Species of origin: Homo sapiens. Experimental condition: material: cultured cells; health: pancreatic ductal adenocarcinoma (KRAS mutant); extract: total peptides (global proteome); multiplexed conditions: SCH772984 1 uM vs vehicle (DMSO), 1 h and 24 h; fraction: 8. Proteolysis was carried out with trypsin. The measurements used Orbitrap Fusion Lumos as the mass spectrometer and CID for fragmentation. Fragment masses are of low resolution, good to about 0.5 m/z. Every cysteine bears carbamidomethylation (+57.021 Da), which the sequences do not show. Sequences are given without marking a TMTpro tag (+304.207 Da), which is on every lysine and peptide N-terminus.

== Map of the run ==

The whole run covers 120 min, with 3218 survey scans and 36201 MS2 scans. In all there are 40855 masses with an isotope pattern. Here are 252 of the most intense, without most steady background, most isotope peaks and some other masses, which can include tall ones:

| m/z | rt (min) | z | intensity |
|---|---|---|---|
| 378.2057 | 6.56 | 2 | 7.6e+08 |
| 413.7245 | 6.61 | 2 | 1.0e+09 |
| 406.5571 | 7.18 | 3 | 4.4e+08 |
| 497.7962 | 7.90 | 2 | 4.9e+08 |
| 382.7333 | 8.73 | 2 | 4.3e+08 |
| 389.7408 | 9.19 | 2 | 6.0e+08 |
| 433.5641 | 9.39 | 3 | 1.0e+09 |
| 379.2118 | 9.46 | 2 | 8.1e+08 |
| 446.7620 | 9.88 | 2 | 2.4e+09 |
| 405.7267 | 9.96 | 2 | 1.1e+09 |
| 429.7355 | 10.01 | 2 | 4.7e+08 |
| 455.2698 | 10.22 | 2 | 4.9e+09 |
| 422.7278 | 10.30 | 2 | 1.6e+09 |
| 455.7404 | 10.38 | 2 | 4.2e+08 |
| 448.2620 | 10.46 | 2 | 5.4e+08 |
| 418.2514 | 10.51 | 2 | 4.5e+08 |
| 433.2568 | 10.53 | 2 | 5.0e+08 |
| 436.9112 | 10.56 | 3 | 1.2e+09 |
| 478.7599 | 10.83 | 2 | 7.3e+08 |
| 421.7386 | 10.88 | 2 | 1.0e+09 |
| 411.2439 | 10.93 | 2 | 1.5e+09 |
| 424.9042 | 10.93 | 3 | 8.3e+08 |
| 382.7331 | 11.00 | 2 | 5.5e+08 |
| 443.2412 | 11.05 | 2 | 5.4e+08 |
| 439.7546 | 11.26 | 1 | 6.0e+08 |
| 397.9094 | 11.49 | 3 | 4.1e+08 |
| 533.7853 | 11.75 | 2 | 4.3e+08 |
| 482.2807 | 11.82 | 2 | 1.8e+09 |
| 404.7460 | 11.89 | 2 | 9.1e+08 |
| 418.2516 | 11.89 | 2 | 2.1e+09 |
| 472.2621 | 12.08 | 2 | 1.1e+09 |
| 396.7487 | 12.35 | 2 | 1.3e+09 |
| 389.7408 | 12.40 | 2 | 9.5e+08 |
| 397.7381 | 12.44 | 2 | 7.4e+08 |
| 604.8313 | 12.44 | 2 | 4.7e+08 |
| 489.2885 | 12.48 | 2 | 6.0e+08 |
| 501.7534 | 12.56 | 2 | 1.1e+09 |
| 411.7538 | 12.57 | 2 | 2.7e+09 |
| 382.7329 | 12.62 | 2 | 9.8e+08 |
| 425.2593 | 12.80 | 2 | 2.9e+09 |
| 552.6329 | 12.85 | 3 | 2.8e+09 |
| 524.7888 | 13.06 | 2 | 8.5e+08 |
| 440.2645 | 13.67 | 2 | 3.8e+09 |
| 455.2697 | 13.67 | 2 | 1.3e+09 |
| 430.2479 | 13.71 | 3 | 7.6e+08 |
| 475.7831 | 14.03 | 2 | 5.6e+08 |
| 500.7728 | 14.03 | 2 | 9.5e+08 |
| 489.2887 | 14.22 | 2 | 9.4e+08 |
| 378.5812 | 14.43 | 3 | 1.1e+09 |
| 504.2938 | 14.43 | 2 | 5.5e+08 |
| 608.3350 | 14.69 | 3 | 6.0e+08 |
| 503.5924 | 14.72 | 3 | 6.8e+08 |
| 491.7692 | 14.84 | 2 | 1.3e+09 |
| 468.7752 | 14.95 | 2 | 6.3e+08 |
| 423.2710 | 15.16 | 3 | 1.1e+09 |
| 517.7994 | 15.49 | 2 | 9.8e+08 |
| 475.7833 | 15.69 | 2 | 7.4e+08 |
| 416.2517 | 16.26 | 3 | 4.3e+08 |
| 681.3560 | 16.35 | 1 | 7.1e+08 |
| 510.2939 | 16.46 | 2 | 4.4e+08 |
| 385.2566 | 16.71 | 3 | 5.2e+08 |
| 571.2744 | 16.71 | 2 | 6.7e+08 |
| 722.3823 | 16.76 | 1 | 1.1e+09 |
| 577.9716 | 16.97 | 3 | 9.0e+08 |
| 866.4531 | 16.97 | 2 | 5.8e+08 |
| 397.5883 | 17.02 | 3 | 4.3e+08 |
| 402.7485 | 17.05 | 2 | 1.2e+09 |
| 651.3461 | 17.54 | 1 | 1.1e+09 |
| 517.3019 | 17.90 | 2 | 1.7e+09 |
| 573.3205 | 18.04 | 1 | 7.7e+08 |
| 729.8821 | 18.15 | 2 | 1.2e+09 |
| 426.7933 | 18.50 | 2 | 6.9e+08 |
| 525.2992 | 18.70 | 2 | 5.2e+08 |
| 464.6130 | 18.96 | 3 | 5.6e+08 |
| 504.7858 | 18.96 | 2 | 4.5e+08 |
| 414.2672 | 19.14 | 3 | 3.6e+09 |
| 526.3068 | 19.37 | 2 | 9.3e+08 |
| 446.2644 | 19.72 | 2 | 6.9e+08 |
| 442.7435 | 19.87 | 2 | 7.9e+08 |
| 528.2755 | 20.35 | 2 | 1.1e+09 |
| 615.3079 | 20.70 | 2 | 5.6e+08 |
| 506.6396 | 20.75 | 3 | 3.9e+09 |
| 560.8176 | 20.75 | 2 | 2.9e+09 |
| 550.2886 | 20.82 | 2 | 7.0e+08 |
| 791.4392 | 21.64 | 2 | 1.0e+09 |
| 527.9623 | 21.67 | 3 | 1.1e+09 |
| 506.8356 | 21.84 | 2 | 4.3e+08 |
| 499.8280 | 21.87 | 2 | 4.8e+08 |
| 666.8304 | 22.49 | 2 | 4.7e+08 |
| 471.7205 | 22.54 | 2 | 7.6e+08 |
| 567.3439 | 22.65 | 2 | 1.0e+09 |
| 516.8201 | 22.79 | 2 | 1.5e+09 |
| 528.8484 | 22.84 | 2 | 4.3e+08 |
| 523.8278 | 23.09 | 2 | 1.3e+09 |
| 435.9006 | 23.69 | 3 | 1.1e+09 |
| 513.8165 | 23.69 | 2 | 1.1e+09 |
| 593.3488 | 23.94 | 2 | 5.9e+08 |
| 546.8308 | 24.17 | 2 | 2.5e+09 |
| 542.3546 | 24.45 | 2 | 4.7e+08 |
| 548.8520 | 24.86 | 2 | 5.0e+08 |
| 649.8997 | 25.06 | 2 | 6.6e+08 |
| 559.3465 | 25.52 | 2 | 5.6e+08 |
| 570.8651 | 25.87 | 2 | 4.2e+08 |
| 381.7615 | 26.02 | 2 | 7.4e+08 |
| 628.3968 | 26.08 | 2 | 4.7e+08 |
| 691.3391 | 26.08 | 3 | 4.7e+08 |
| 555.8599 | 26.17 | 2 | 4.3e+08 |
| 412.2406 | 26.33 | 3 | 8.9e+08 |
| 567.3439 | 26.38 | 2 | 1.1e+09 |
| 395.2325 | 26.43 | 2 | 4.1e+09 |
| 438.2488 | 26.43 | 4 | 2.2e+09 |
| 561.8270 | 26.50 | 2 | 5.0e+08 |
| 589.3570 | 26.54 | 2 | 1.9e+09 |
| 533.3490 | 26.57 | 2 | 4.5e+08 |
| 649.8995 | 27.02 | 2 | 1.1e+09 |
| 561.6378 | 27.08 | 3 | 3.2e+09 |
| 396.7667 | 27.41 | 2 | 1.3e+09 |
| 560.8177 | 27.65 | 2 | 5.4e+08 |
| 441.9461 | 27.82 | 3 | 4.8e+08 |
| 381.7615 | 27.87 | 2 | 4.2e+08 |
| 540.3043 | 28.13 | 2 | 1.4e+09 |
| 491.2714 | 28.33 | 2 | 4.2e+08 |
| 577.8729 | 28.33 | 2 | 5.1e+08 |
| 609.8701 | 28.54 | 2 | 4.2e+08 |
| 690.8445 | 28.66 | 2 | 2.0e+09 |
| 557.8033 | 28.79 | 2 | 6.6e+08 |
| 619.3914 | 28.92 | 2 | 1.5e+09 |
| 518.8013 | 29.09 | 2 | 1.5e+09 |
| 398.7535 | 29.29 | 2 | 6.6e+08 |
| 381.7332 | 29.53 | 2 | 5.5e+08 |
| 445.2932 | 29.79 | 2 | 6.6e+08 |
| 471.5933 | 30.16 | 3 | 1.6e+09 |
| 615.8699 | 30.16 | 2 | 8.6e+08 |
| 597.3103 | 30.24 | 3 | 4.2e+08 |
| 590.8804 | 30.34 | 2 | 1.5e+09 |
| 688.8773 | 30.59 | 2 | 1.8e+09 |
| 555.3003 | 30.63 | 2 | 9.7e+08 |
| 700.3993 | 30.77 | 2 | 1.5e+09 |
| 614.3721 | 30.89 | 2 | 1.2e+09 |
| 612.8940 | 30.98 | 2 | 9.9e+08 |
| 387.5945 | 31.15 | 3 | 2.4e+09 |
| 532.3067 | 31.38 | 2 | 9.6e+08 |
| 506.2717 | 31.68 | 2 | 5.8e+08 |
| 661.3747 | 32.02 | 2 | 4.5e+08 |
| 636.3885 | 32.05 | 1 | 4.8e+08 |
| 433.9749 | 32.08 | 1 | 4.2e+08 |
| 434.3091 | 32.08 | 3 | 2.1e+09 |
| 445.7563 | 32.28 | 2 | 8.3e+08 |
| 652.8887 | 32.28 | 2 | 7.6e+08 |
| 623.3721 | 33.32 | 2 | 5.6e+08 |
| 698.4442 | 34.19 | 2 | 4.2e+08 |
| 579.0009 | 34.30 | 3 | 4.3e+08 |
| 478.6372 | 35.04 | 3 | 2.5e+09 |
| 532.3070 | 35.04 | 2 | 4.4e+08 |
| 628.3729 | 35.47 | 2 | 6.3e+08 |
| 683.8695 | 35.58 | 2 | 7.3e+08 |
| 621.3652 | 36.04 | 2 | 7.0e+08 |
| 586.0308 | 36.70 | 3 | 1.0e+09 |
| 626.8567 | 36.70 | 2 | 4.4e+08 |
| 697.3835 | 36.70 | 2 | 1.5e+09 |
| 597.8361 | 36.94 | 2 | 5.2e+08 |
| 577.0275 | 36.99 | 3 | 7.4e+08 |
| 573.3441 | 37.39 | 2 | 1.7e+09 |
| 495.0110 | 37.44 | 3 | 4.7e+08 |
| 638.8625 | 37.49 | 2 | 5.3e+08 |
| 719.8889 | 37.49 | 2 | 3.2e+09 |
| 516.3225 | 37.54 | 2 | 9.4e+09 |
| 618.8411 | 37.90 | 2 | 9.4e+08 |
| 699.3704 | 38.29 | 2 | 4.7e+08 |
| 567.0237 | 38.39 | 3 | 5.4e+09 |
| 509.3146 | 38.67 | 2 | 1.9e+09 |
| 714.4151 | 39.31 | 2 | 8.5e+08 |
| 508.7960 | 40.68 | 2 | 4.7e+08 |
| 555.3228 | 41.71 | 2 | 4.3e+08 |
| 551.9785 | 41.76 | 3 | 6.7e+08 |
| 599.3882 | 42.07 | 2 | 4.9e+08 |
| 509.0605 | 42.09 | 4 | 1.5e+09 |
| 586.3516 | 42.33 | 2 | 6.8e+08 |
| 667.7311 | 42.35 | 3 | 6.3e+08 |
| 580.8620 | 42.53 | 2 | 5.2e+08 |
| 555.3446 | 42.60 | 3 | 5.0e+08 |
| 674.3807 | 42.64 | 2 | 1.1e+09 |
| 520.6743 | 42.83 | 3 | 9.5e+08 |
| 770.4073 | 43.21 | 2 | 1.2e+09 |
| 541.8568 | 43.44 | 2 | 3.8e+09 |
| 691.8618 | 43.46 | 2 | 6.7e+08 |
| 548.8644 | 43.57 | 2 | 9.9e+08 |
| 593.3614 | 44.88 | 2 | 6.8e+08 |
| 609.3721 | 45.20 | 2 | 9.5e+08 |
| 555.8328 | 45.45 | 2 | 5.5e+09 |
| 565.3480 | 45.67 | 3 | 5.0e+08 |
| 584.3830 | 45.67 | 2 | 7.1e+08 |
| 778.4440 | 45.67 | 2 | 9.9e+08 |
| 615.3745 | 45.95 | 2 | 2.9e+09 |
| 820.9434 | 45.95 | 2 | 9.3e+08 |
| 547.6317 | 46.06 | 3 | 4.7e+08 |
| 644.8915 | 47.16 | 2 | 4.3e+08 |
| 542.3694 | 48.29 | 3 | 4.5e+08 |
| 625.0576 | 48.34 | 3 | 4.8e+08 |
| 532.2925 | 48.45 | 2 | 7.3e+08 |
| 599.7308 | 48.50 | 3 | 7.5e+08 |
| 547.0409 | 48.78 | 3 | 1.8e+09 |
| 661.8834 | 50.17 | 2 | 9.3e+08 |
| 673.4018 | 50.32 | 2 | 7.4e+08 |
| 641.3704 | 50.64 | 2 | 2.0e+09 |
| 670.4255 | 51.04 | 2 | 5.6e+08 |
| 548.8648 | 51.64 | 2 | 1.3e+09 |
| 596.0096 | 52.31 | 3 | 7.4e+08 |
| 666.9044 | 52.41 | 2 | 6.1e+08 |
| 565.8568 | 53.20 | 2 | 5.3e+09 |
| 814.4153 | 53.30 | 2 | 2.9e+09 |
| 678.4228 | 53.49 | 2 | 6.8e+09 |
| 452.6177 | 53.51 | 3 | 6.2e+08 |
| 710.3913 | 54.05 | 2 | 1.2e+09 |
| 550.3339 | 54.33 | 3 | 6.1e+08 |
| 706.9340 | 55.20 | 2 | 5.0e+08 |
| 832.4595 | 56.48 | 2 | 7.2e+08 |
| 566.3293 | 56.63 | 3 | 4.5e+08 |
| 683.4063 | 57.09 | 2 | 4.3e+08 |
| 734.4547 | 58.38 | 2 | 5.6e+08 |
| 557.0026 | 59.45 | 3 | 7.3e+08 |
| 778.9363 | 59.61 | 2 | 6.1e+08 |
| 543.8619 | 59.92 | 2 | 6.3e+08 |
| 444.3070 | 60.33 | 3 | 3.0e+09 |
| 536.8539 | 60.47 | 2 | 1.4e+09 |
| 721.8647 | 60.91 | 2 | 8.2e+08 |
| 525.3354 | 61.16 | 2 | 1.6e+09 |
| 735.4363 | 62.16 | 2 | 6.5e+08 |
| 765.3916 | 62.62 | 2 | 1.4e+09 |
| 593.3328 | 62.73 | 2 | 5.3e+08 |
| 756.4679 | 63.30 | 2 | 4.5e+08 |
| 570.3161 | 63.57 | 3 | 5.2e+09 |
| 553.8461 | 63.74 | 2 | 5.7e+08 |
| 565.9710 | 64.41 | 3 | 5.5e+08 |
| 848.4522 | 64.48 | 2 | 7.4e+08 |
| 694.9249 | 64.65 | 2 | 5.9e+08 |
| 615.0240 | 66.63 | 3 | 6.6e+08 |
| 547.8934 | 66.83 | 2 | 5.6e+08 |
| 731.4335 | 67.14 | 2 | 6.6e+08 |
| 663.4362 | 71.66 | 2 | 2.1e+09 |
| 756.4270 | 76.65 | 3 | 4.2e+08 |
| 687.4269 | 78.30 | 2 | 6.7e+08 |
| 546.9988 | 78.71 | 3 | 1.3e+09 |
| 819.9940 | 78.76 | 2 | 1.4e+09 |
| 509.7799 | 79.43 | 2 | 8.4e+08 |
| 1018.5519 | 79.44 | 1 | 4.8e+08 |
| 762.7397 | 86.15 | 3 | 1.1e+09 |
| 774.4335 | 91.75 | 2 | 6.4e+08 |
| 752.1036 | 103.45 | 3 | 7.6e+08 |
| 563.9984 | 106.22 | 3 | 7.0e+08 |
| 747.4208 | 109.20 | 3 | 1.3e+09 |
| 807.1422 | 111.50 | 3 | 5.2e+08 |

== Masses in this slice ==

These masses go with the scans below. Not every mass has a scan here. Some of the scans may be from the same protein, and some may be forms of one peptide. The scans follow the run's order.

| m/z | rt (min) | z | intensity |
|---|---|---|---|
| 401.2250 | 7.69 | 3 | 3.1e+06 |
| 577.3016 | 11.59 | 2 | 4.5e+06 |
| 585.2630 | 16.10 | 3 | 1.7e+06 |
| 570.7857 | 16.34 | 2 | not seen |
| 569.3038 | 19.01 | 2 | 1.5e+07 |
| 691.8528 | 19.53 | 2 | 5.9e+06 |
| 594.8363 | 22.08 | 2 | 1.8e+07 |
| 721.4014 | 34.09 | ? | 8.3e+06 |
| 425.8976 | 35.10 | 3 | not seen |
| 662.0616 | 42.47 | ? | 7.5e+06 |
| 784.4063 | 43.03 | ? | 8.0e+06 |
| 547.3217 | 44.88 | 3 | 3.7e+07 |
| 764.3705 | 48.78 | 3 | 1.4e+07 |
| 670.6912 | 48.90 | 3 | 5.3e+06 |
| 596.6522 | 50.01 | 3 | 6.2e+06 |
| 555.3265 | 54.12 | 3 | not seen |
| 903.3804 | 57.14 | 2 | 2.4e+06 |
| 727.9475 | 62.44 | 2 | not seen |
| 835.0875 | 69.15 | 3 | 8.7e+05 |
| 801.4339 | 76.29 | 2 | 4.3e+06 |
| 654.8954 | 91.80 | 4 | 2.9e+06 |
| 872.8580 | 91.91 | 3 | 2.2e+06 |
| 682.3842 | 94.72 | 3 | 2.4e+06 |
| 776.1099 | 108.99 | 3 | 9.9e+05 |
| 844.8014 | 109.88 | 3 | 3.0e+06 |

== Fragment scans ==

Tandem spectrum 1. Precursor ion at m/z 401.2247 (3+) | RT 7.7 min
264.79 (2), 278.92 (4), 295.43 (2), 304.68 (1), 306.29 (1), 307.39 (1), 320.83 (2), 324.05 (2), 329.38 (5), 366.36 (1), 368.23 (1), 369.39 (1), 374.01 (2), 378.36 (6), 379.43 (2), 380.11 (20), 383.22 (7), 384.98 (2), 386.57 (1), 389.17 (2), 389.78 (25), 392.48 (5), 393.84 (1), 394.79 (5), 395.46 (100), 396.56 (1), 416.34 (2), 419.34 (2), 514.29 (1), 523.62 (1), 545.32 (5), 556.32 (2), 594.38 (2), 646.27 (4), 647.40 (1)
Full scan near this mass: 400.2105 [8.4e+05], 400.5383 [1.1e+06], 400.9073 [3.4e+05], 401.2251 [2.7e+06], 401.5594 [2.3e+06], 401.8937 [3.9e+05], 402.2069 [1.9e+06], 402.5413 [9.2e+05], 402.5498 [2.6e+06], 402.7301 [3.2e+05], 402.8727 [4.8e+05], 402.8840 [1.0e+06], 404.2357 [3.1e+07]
Best hit: NHTELQR
Assignment confidence: highly likely, 95%
Competing matches: nothing close
Ions assigned: y3 at 416.34; y4 at 545.32; y5 at 646.27; y6²⁺ at 392.48; b1 at 419.34; b2²⁺ at 278.92; b3²⁺ at 329.38; prec-H2O³⁺ at 395.46; y5 isotope at 647.40

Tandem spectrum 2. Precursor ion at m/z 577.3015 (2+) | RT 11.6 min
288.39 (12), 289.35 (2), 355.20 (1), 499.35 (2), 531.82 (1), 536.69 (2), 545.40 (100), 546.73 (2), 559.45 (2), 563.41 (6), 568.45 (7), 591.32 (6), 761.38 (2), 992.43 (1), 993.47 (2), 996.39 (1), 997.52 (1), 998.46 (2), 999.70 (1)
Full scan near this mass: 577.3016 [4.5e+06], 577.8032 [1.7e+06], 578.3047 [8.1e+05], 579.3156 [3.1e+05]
Best hit: GNDAVM(ox)AR
Assignment confidence: highly likely, 90%
Competing matches: nothing close
Ions assigned: b3 at 591.32; b5 at 761.38; y5-H2O at 545.40; prec-H2O²⁺ at 568.45

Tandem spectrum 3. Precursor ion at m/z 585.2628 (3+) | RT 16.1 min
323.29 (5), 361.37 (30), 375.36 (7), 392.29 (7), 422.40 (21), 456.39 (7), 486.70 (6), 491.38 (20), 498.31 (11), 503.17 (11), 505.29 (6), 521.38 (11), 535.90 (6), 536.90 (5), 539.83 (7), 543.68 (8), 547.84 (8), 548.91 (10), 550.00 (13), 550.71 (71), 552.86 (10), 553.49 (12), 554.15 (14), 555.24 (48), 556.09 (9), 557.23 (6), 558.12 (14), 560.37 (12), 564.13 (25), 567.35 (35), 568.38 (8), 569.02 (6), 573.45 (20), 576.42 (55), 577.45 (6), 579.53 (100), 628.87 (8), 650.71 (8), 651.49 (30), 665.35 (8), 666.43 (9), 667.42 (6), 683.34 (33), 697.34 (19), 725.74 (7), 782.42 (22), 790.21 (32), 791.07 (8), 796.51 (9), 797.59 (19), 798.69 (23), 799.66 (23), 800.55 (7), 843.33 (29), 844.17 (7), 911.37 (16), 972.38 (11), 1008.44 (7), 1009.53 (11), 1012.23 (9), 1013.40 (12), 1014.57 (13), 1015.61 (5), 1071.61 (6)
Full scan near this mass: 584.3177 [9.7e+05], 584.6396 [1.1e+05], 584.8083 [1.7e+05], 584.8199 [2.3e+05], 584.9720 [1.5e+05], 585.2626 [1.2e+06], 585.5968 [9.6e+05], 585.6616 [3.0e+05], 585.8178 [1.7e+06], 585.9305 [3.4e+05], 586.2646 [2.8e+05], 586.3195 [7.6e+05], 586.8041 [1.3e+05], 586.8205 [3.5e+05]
Best hit: SVCMECQGHGER
Assignment confidence: almost certain, 99%
Competing matches: nothing close
Ions assigned: y4 at 498.31; y5 at 555.24; y6 at 683.34; y7 at 843.33; y7²⁺ at 422.40; y8 at 972.38; y8²⁺ at 486.70; b1 at 392.29; b2 at 491.38; b3 at 651.49; b4 at 782.42; b5 at 911.37; b6 at 1071.61; b8²⁺ at 628.87; b9²⁺ at 697.34; b10²⁺ at 725.74; b11²⁺ at 790.21; y6-H2O at 665.35; prec-H2O³⁺ at 579.53; y5 isotope at 556.09; y7 isotope at 844.17

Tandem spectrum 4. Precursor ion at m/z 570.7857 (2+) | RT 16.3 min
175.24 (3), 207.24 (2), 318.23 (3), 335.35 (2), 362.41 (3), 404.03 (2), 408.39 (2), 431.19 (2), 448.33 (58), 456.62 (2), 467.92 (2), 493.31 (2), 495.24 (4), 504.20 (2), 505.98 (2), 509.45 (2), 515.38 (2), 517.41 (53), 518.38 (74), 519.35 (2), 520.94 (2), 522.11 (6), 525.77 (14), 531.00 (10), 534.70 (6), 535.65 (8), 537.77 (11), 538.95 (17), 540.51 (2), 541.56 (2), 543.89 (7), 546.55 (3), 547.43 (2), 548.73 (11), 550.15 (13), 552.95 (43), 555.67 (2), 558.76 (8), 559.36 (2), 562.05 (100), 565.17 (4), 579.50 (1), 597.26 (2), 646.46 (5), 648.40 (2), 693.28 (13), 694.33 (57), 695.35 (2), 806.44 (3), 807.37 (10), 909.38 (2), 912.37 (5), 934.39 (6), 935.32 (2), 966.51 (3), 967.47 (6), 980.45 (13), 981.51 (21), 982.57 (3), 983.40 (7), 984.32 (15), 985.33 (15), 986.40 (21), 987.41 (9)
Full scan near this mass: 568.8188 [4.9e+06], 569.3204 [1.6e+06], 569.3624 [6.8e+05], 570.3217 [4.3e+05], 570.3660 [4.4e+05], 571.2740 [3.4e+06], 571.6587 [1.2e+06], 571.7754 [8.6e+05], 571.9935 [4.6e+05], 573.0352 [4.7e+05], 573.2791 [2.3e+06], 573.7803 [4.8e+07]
Best hit: GGVQCQTS
Assignment confidence: almost certain, 98%
Competing matches: nothing close
Ions assigned: y4 at 495.24; b1 at 362.41; b3 at 518.38; b4 at 646.46; b5 at 806.44; b6 at 934.39; y3-NH3 at 318.23; prec-H2O²⁺ at 562.05; b3 isotope at 519.35; b6 isotope at 935.32

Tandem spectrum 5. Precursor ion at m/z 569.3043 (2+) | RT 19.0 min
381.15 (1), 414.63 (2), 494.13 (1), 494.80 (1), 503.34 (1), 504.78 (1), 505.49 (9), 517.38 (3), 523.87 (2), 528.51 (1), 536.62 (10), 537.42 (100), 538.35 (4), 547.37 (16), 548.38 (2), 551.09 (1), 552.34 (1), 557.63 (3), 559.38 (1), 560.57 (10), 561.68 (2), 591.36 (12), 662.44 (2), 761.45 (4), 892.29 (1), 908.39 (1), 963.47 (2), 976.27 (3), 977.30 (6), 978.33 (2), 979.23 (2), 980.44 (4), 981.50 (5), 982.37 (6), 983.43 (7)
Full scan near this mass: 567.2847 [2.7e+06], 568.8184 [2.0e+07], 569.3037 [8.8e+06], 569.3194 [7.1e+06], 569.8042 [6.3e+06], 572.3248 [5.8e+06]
Best hit: GNDAVMAR
Assignment confidence: almost certain, 99%
Competing matches: nothing close
Ions assigned: y5 at 547.37; b3 at 591.36; b5 at 761.45; b7 at 963.47; prec-H2O²⁺ at 560.57; y5 isotope at 548.38

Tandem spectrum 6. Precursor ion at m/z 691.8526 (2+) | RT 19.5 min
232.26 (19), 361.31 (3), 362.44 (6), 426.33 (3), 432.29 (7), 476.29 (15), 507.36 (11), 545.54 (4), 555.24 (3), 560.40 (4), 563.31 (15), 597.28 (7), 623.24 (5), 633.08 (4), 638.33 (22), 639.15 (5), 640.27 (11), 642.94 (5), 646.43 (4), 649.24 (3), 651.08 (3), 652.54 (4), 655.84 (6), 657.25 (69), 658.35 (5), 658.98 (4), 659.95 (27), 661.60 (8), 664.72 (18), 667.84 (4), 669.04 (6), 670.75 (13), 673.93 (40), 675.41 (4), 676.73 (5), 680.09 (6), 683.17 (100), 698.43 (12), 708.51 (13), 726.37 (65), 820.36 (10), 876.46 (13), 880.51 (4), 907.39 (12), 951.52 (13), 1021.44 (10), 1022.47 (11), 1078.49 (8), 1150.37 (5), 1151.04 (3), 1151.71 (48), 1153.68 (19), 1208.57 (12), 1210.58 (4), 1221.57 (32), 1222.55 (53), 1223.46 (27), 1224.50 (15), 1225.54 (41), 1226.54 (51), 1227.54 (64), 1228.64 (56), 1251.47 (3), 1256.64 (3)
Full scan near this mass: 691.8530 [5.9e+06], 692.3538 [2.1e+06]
Best hit: GNSYPGAAEGR
Assignment confidence: almost certain, 99%
Competing matches: nothing close
Ions assigned: y2 at 232.26; y3 at 361.31; y4 at 432.29; y6 at 560.40; y7 at 657.25; y8 at 820.36; y9 at 907.39; y10 at 1021.44; b2 at 476.29; b3 at 563.31; b4 at 726.37; b6 at 880.51; b7 at 951.52; b8 at 1022.47; b9 at 1151.71; b10 at 1208.57; y7-NH3 at 640.27; b4-H2O at 708.51; a4 at 698.43; prec-H2O²⁺ at 683.17; y7 isotope at 658.35

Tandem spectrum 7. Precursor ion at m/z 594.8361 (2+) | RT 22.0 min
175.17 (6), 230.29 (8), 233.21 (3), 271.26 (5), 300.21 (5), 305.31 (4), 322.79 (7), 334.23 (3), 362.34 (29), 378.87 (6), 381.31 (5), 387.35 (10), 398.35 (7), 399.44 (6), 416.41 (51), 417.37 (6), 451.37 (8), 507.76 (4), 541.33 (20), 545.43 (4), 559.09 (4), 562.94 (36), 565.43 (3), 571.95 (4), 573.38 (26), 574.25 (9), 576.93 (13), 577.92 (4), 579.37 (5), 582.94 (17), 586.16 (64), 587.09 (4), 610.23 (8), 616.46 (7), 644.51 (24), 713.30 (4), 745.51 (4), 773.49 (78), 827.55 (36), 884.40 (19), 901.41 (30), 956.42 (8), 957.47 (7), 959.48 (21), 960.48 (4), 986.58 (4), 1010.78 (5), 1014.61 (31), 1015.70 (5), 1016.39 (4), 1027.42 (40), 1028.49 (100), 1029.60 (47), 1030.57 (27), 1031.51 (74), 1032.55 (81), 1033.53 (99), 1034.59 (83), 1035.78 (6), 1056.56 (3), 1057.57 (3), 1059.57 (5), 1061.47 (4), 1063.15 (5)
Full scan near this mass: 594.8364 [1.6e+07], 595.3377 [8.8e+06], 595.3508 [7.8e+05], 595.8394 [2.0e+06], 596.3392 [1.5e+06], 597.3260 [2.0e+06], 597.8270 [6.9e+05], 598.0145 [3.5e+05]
Best hit: GPNAEQLR
Assignment confidence: almost certain, 99%
Competing matches: nothing close
Ions assigned: y1 at 175.17; y3 at 416.41; y7 at 827.55; b1 at 362.34; b3 at 573.38; b4 at 644.51; b5 at 773.49; b6 at 901.41; b7 at 1014.61; y2-NH3 at 271.26; y3-H2O at 398.35; a1 at 334.23; a5 at 745.51; prec-H2O²⁺ at 586.16; y3 isotope at 417.37; b3 isotope at 574.25; b7 isotope at 1015.70

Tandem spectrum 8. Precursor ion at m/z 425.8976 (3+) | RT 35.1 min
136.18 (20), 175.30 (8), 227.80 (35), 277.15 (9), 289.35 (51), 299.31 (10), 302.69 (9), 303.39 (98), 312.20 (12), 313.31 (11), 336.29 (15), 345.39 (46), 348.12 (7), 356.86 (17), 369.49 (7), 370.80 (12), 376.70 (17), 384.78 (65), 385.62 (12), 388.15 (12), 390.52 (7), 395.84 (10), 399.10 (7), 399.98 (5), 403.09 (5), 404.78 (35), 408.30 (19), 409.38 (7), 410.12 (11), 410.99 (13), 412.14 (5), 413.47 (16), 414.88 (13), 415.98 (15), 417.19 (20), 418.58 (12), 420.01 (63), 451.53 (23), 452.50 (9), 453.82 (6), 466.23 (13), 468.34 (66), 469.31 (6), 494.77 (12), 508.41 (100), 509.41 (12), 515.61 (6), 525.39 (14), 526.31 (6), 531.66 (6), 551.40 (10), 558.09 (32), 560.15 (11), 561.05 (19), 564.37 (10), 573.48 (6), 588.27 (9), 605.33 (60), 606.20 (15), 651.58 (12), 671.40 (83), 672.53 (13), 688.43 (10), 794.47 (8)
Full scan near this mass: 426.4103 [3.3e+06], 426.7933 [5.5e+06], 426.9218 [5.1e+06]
Best hit: YHYYGIR
Assignment confidence: about even, 50%
Competing matches: YHYYGLR (about even, 50%)
These differ only by I and L, which have the same mass.
Ions assigned, assuming the first: y1 at 175.30; y3 at 345.39; y4 at 508.41; y5 at 671.40; y5²⁺ at 336.29; y6²⁺ at 404.78; b1 at 468.34; b2 at 605.33; b2²⁺ at 303.39; b3²⁺ at 384.78; b4²⁺ at 466.23; b5²⁺ at 494.77; b6²⁺ at 551.40; prec-H2O³⁺ at 420.01; imm Y at 136.18; b1 isotope at 469.31; y4 isotope at 509.41; b2 isotope at 606.20; y5 isotope at 672.53

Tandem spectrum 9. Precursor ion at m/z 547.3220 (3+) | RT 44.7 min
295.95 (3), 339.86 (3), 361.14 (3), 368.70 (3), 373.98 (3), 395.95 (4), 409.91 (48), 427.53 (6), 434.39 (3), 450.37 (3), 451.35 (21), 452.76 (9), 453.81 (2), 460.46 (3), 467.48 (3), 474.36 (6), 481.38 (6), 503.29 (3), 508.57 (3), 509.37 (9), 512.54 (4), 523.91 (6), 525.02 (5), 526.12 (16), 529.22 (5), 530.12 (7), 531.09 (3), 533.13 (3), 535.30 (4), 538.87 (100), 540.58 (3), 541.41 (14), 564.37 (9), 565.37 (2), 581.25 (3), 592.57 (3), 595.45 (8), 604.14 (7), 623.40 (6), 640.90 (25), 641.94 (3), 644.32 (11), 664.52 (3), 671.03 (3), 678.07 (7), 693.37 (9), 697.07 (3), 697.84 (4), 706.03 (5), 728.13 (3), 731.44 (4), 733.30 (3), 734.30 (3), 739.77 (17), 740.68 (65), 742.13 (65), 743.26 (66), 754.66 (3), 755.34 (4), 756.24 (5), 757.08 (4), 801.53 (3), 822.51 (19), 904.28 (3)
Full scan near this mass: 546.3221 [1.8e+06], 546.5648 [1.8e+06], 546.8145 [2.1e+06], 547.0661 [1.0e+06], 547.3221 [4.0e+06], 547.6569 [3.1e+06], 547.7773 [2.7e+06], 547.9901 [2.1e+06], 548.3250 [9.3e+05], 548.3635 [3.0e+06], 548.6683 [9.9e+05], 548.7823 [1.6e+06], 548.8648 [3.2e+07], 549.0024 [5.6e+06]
Best hit: ERLDEELK
Assignment confidence: almost certain, 99%
Competing matches: nothing close
Ions assigned: y1 at 451.35; y2 at 564.37; y3 at 693.37; y4 at 822.51; y6²⁺ at 526.12; b4²⁺ at 409.91; b6²⁺ at 538.87; prec-H2O³⁺ at 541.41; y2 isotope at 565.37

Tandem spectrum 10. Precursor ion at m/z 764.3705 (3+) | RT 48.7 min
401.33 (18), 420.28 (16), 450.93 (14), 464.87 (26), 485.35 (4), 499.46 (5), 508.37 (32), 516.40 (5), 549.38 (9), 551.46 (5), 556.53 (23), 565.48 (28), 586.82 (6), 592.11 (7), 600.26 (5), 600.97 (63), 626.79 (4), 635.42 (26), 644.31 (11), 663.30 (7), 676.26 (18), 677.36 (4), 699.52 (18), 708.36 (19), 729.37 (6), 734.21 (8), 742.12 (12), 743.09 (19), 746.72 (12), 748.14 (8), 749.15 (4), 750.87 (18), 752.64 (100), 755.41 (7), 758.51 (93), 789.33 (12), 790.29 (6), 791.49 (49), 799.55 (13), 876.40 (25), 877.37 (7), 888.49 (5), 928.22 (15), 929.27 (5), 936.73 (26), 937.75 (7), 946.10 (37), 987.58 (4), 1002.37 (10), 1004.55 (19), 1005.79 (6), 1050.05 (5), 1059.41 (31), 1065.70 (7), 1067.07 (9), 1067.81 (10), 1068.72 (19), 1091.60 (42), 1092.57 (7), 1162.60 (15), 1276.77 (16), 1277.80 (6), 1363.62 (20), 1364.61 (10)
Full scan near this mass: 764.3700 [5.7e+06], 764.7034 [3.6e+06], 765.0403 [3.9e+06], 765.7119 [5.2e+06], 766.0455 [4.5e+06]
Best hit: DENQHSNASQSLCDIIR
Assignment confidence: almost certain, 99%
Competing matches: nothing close
Ions assigned: y3 at 401.33; y4 at 516.40; y5 at 676.26; y6 at 789.33; y7 at 876.40; y8 at 1004.55; y9 at 1091.60; y10 at 1162.60; y11 at 1276.77; y12 at 1363.62; y13²⁺ at 750.87; y16²⁺ at 936.73; b1 at 420.28; b2 at 549.38; b3 at 663.30; b4 at 791.49; b5²⁺ at 464.87; b6²⁺ at 508.37; b7²⁺ at 565.48; b8²⁺ at 600.97; b9²⁺ at 644.31; b10²⁺ at 708.36; b13²⁺ at 888.49; b14²⁺ at 946.10; b15²⁺ at 1002.37; b16²⁺ at 1059.41; y13-H2O²⁺ at 742.12; b10-H2O²⁺ at 699.52; b11-H2O²⁺ at 743.09; b12-H2O²⁺ at 799.55; b16-H2O²⁺ at 1050.05; a3 or b9-H2O²⁺ at 635.42; prec-H2O³⁺ at 758.51; y5 isotope at 677.36; y6 isotope at 790.29; y7 isotope at 877.37; y9 isotope at 1092.57; y11 isotope at 1277.80; y12 isotope at 1364.61

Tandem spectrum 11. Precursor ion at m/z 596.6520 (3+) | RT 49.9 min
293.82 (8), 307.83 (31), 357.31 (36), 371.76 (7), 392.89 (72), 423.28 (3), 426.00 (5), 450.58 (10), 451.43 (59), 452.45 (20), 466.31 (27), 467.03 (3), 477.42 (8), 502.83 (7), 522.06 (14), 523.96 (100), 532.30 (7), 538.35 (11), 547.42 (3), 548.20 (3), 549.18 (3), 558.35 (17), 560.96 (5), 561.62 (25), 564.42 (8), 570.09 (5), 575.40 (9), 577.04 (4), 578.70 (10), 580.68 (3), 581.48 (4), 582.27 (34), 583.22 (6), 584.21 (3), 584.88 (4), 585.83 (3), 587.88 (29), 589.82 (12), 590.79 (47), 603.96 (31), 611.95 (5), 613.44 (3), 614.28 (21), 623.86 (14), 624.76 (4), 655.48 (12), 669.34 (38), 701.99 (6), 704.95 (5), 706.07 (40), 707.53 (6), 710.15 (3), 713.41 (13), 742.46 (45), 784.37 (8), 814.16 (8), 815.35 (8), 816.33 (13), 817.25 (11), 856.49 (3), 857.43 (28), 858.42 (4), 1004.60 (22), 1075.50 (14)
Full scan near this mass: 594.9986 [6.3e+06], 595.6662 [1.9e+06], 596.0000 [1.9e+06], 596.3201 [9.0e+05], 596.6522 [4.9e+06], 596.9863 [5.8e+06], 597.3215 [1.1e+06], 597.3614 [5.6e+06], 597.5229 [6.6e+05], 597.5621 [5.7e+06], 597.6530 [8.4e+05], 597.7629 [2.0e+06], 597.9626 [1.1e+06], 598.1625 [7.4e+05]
Best hit: ATHVAFDCMK
Assignment confidence: almost certain, 99%
Competing matches: nothing close
Ions assigned: y1 at 451.43; y2 at 582.27; y3 at 742.46; y3²⁺ at 371.76; y4 at 857.43; y5 at 1004.60; y5²⁺ at 502.83; y6 at 1075.50; y6²⁺ at 538.35; y7²⁺ at 587.88; b2 at 477.42; b3 at 614.28; b3²⁺ at 307.83; b4 at 713.41; b4²⁺ at 357.31; b5 at 784.37; b5²⁺ at 392.89; b6²⁺ at 466.31; b7²⁺ at 523.96; b8²⁺ at 603.96; b9²⁺ at 669.34; y2-H2O at 564.42; prec-H2O³⁺ at 590.79; y1 isotope at 452.45; y2 isotope at 583.22; y4 isotope at 858.42

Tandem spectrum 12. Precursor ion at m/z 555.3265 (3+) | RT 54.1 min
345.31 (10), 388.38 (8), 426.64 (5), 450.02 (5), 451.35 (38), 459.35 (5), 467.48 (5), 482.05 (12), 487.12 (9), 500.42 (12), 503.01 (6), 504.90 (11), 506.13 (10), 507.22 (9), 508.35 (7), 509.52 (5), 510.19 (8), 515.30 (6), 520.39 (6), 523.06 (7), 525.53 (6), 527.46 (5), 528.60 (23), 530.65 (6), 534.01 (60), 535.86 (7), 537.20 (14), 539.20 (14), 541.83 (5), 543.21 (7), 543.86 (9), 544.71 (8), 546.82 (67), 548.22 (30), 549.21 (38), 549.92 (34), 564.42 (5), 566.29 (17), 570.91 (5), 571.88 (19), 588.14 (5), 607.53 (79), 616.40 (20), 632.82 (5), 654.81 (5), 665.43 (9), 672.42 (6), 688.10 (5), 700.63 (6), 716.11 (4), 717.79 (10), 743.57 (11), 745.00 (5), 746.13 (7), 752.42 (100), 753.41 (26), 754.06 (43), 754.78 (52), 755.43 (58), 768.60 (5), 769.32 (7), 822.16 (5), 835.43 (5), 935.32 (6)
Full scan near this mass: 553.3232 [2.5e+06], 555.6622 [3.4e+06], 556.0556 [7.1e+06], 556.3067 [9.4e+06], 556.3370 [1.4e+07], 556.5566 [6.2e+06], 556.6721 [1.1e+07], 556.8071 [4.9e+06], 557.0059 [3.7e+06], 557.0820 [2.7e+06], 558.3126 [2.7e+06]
Best hit: RVEYFVDK
Assignment confidence: almost certain, 99%
Competing matches: nothing close
Ions assigned: y1 at 451.35; y2 at 566.29; y3 at 665.43; b3²⁺ at 345.31; b5²⁺ at 500.42; b6²⁺ at 549.92; b7²⁺ at 607.53; y6-H2O²⁺ at 543.86; b3-NH3 at 672.42

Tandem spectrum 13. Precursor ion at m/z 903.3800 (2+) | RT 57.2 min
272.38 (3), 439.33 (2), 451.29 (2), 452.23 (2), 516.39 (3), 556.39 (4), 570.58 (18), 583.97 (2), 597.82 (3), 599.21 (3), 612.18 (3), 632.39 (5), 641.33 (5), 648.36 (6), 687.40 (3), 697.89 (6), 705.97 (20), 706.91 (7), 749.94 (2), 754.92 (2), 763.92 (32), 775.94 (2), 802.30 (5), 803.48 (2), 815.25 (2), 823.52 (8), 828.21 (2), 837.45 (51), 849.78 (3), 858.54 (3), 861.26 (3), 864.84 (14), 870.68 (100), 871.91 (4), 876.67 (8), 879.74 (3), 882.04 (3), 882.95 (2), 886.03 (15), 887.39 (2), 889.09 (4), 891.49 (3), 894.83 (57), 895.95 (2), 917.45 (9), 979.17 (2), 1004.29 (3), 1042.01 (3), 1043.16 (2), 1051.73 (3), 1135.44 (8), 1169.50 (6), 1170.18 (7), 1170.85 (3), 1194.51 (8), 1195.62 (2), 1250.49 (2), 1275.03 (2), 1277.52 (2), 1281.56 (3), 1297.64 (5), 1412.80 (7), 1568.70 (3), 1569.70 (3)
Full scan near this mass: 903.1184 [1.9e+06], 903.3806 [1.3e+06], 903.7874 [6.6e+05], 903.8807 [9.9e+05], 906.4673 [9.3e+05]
Best hit: GGHMDDGGYSMNFN
Assignment confidence: almost certain, 99%
Competing matches: nothing close
Ions assigned: y5 at 612.18; y9 at 1004.29; y11 at 1250.49; b3 at 556.39; b4 at 687.40; b5 at 802.30; b6 at 917.45; b9 at 1194.51; b10 at 1281.56; b12²⁺ at 763.92; b13²⁺ at 837.45; y7-NH3 at 815.25; prec-H2O²⁺ at 894.83; b5 isotope at 803.48; b9 isotope at 1195.62

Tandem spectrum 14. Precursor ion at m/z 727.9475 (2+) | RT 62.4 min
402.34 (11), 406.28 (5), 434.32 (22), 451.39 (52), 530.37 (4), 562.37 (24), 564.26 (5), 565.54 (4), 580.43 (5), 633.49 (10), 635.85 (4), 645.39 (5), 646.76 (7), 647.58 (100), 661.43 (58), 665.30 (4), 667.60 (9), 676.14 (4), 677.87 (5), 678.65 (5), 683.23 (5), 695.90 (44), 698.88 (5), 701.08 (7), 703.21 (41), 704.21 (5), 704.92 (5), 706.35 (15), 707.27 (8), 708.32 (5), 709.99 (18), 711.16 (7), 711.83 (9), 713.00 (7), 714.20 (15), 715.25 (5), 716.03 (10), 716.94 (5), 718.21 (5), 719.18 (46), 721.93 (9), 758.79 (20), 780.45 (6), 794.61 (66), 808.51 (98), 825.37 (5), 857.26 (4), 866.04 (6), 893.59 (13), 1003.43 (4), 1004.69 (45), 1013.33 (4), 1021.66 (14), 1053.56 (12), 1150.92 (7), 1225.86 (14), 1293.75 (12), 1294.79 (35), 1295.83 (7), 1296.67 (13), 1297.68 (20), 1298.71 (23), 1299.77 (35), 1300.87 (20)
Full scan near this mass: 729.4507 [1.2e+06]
Best hit: EQVFPVK
Assignment confidence: almost certain, 98%
Competing matches: nothing close
Ions assigned: y1 at 451.39; y3 at 647.58; y4 at 794.61; y5 at 893.59; y6 at 1021.66; b1 at 434.32; b2 at 562.37; b3 at 661.43; b4 at 808.51; b6 at 1004.69; a1 at 406.28; a3 at 633.49; prec-H2O²⁺ at 719.18

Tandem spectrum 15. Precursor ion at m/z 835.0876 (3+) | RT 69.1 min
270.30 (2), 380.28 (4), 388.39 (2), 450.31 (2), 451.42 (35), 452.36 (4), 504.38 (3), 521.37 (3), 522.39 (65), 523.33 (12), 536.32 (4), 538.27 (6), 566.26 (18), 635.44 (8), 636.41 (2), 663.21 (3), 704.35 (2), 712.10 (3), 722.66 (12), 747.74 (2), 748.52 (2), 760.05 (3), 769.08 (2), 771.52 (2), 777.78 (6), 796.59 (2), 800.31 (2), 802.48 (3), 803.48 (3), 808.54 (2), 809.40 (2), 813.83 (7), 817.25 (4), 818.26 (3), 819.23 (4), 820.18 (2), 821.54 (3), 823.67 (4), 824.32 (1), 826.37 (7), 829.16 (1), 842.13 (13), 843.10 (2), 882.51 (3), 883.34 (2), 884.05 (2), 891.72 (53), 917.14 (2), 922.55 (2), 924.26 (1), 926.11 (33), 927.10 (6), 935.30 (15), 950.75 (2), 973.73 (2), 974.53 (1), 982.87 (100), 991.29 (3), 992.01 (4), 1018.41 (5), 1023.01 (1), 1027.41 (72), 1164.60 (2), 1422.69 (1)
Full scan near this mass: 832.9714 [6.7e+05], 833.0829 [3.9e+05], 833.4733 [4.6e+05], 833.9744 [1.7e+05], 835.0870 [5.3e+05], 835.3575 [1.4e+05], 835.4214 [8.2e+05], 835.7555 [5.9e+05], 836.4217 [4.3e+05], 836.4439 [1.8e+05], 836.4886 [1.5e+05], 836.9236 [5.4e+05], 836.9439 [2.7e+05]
Best hit: SGSPSDNSGAEEMEVSLAK
Assignment confidence: almost certain, 99%
Competing matches: nothing close
Ions assigned: y1 at 451.42; y2 at 522.39; y3 at 635.44; y4 at 722.66; y5 at 821.54; y6 at 950.75; b3 at 536.32; b10 at 1164.60; b12 at 1422.69; b12²⁺ at 712.10; b14²⁺ at 842.13; b15²⁺ at 891.72; b16²⁺ at 935.30; b18²⁺ at 1027.41; y2-H2O at 504.38; b9-H2O²⁺ at 538.27; b15-H2O²⁺ at 882.51; b16-H2O²⁺ at 926.11; b17-H2O²⁺ at 982.87; y1 isotope at 452.36; y2 isotope at 523.33; y3 isotope at 636.41

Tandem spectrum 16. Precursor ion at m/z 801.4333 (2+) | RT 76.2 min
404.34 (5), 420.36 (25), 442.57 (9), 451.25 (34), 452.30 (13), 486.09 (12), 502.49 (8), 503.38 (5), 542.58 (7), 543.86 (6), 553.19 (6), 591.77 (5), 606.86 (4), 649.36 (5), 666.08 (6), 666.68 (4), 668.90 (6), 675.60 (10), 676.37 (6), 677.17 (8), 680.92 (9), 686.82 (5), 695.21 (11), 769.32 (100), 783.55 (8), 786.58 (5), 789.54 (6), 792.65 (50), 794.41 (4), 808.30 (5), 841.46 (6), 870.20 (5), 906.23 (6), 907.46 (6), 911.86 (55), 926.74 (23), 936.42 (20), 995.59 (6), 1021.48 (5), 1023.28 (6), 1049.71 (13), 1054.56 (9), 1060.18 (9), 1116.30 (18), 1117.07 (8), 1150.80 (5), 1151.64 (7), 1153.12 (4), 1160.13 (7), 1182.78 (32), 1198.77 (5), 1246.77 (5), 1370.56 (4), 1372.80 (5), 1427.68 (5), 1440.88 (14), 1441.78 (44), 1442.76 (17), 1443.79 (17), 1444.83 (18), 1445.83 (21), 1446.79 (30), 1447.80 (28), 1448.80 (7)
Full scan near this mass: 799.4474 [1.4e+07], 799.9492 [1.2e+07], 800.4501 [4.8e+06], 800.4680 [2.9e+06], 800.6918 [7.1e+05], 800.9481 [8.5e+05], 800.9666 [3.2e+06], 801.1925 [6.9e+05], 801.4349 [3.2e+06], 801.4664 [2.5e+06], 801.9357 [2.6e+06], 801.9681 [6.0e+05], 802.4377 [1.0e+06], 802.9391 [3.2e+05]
Best hit: DQFLQLSQYR
Assignment confidence: almost certain, 99%
Competing matches: nothing close
Ions assigned: y4 at 553.19; y6 at 794.41; y8 at 1054.56; y9 at 1182.78; b1 at 420.36; b3 at 695.21; b4 at 808.30; b5 at 936.42; b6 at 1049.71; b9 at 1427.68; y5-NH3 at 649.36; b8-H2O at 1246.77; prec-H2O²⁺ at 792.65

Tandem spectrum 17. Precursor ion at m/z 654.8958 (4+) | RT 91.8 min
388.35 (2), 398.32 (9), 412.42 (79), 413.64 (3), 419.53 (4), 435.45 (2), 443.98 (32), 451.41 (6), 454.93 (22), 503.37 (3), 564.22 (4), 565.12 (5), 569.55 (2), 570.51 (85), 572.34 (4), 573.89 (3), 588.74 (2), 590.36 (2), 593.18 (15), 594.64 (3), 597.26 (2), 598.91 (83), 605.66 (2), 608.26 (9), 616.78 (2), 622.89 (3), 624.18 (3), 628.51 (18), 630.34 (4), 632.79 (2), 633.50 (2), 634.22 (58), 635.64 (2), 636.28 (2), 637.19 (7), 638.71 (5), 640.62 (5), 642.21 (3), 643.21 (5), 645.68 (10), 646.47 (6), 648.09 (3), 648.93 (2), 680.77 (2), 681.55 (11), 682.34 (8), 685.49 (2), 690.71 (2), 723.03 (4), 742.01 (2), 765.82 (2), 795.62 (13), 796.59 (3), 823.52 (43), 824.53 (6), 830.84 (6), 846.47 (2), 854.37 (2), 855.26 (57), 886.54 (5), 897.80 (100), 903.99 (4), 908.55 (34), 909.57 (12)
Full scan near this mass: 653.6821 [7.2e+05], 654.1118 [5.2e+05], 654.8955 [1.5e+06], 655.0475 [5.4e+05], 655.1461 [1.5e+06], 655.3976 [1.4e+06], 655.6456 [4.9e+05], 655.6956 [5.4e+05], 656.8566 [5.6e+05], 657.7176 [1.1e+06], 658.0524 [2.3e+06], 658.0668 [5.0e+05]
Best hit: YTIIIPENLKPQM(ox)K
Assignment confidence: almost certain, 99%
Competing matches: nothing close
Ions assigned: y1 at 451.41; y4 at 823.52; y4²⁺ at 412.42; y5²⁺ at 628.51; y9²⁺ at 855.26; y9³⁺ at 570.51; y10³⁺ at 608.26; b4 at 795.62; b4²⁺ at 398.32; b5 at 908.55; b9²⁺ at 681.55; b10²⁺ at 897.80; b4 isotope at 796.59; y4 isotope at 824.53; b5 isotope at 909.57

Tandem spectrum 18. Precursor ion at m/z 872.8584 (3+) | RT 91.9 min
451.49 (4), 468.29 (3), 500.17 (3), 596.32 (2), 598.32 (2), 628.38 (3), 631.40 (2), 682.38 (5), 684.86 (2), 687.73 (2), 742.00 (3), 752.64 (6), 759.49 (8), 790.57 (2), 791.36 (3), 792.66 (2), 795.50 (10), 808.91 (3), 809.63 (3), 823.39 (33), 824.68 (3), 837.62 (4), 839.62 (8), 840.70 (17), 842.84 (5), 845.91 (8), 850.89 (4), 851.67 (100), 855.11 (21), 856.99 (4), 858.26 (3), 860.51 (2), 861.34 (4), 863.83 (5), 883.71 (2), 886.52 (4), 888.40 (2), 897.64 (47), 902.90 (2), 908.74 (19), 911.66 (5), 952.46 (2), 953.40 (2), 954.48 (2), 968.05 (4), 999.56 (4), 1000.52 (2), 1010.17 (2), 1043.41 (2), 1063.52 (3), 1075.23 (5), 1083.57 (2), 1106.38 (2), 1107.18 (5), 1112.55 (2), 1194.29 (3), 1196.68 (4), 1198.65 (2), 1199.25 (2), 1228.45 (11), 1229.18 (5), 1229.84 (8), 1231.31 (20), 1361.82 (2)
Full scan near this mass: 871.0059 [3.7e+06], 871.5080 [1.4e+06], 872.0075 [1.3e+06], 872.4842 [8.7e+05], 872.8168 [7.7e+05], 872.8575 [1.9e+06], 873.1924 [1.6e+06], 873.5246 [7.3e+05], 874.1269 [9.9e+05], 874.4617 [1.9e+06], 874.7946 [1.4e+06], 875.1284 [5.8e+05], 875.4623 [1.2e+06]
The same neutral mass as scan 17, at another charge and at about the same time. Recurring here: that scan's b4, b5, b10²⁺, y1, y4, y5²⁺ and y9²⁺.
Best hit: YTIIIPENLKPQM(ox)K
Assignment confidence: almost certain, 99%
Competing matches: nothing close
Ions assigned: y1 at 451.49; y4 at 823.39; y5²⁺ at 628.38; y7²⁺ at 742.00; y9²⁺ at 855.11; y10²⁺ at 911.66; y11²⁺ at 968.05; b1 at 468.29; b3 at 682.38; b4 at 795.50; b5 at 908.74; b9 at 1361.82; b10²⁺ at 897.64; b13²⁺ at 1083.57; y9-H2O²⁺ at 845.91

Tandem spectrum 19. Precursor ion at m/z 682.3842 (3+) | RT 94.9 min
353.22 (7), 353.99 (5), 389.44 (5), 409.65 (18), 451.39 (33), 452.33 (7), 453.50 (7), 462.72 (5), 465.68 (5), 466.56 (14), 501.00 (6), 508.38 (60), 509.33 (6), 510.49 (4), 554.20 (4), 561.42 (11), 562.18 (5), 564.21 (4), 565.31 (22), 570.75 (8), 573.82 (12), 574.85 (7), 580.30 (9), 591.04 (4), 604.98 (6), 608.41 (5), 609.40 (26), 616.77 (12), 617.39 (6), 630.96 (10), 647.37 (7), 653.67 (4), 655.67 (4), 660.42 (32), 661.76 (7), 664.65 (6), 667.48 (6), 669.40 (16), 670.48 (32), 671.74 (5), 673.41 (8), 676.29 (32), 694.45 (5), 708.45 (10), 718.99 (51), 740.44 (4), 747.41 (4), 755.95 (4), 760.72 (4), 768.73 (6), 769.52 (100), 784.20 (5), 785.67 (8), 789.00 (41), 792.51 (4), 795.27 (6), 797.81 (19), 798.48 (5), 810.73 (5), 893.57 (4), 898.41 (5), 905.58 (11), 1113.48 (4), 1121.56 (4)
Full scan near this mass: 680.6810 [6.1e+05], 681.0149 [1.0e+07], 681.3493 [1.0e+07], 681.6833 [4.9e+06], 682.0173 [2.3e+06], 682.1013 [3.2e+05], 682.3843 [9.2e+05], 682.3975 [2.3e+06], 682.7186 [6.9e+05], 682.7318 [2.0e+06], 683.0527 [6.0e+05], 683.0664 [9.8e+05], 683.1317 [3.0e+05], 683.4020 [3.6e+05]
Best hit: LFIGGLN(deam)TETNEK
Assignment confidence: highly likely, 95%
Competing matches: nothing close
Ions assigned: y1 at 451.39; y2 at 580.30; y3 at 694.45; y7²⁺ at 570.75; b2 at 565.31; b5 at 792.51; b6 at 905.58; b8 at 1121.56; b8²⁺ at 561.42; b12²⁺ at 797.81; b3-H2O at 660.42; b9-H2O²⁺ at 616.77; b12-H2O²⁺ at 789.00; y1 isotope at 452.33

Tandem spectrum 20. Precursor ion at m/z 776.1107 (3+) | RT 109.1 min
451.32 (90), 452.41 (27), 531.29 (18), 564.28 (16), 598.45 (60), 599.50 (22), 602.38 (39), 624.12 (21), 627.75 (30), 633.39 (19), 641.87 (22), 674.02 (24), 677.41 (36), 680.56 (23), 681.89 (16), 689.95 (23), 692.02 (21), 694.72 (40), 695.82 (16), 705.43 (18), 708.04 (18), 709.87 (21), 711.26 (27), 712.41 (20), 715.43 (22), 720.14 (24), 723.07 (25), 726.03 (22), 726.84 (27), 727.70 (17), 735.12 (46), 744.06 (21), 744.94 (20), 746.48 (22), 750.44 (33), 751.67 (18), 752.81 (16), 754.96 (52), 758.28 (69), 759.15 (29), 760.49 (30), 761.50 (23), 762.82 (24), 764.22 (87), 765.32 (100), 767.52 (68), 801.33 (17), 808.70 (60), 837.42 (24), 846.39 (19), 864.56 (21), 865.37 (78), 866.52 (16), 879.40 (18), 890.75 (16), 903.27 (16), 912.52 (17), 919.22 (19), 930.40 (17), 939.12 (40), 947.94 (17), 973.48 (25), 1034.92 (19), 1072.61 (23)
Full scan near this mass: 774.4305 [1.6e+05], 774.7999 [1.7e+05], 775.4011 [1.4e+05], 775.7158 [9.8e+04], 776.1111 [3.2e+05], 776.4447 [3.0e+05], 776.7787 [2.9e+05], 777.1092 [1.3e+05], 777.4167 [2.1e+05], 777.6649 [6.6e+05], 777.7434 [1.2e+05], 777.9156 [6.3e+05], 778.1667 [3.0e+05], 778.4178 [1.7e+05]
Best hit: LLAPVNCPIADFLM(ox)K
Assignment confidence: almost certain, 99%
Competing matches: nothing close
Ions assigned: y1 at 451.32; y2 at 598.45; y3 at 711.26; y5 at 973.48; y8²⁺ at 627.75; y9²⁺ at 708.04; y10²⁺ at 765.32; b2 at 531.29; b3 at 602.38; b6 at 912.52; b7 at 1072.61; b9²⁺ at 641.87; b10²⁺ at 677.41; b11²⁺ at 735.12; b12²⁺ at 808.70; b13²⁺ at 865.37; y1 isotope at 452.41; y2 isotope at 599.50

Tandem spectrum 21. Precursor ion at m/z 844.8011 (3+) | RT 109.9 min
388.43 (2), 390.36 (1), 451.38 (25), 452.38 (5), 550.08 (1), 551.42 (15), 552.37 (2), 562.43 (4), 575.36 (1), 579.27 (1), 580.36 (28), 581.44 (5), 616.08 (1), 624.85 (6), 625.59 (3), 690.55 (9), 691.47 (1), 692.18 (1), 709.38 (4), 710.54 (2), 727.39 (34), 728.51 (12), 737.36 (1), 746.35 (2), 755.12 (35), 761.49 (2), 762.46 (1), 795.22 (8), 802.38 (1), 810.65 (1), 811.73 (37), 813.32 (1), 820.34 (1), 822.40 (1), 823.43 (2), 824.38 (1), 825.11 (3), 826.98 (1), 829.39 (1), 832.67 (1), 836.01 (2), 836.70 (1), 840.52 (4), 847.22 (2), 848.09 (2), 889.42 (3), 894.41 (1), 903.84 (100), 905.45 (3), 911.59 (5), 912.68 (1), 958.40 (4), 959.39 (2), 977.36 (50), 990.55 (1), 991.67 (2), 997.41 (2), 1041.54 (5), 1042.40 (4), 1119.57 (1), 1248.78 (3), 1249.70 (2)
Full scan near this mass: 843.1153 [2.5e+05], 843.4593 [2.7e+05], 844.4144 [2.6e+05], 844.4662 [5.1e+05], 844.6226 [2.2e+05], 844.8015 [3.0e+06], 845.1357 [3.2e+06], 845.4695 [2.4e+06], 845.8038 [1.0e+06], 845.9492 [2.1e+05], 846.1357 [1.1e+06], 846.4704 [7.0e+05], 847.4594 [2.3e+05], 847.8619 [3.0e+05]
Best hit: FVPIQTEEMELAIFEK
Assignment confidence: almost certain, 99%
Competing matches: nothing close
Ions assigned: y1 at 451.38; y2 at 580.36; y3 at 727.39; y4 at 840.52; y5 at 911.59; b2 at 551.42; b5 at 889.42; b8 at 1248.78; b8²⁺ at 624.85; b9²⁺ at 690.55; b10²⁺ at 755.12; b11²⁺ at 811.73; b13²⁺ at 903.84; b14²⁺ at 977.36; y2-H2O at 562.43; y3-H2O at 709.38; b2 isotope at 552.37; y2 isotope at 581.44; y3-H2O isotope at 710.54; y3 isotope at 728.51; y5 isotope at 912.68; b8 isotope at 1249.70

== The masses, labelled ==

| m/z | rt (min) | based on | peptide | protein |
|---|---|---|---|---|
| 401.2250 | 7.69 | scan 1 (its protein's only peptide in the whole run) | NHTELQR | TONSL (rests on one peptide) |
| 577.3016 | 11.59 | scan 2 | GNDAVM(ox)AR | ACO1 |
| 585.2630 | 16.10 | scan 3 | SVCMECQGHGER | DNAJA1 |
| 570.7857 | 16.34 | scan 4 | GGVQCQTS | DNAJA1 |
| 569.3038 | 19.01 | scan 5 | GNDAVMAR | ACO1 |
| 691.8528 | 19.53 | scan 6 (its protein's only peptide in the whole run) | GNSYPGAAEGR | ZNF629 (rests on one peptide) |
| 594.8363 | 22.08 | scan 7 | GPNAEQLR | PPP6R1 |
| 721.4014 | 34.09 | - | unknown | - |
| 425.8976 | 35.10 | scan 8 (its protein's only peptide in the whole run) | YHYYGIR (I or L uncertain) | RFX2 (or a close relative) (rests on one peptide) |
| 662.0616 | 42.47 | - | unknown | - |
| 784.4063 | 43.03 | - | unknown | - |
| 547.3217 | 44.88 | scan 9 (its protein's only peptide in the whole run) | ERLDEELK | PAM16 (or a close relative) (rests on one peptide) |
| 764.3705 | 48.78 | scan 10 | DENQHSNASQSLCDIIR | PPP6R1 |
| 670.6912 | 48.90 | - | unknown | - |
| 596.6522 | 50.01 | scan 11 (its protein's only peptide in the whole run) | ATHVAFDCMK | AGPAT5 (rests on one peptide) |
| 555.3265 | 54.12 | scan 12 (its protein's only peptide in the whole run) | RVEYFVDK | RCCD1 (rests on one peptide) |
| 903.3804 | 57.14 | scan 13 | GGHMDDGGYSMNFN | RBMX (or a close relative) |
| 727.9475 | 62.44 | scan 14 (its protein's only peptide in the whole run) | EQVFPVK | ANTXR2 (rests on one peptide) |
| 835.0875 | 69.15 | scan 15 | SGSPSDNSGAEEMEVSLAK | AKT1 |
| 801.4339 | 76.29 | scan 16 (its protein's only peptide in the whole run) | DQFLQLSQYR | H6PD (rests on one peptide) |
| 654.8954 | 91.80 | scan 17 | YTIIIPENLKPQM(ox)K | ACO1 |
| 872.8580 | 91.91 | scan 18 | YTIIIPENLKPQM(ox)K | ACO1 |
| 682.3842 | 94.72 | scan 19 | LFIGGLN(deam)TETNEK | RBMX (or a close relative) |
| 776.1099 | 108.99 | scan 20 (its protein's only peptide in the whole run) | LLAPVNCPIADFLM(ox)K | YTHDC2 (rests on one peptide) |
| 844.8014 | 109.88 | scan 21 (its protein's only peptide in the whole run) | FVPIQTEEMELAIFEK | EPB41L5 (rests on one peptide) |

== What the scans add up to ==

- Scans 2, 5, 17 and 18: 2 peptides of Cytoplasmic aconitate hydratase (ACO1, P21399). These scans cover residues 714-721 and 835-848 of its 889 residues.
- Scans 3 and 4: 2 peptides of DnaJ homolog subfamily A member 1 (DNAJA1, P31689). These scans cover residues 175-186 and 390-397 of its 397 residues.
- Scans 7 and 10: 2 peptides of Serine/threonine-protein phosphatase 6 regulatory subunit 1 (PPP6R1, Q9UPN7). These scans cover residues 204-220 and 481-488 of its 881 residues.
- Scans 13 and 19: 2 peptides of RNA-binding motif protein, X chromosome (RBMX, P38159). These scans cover residues 10-22 and 126-139 of its 391 residues. Each could also come from a close relative.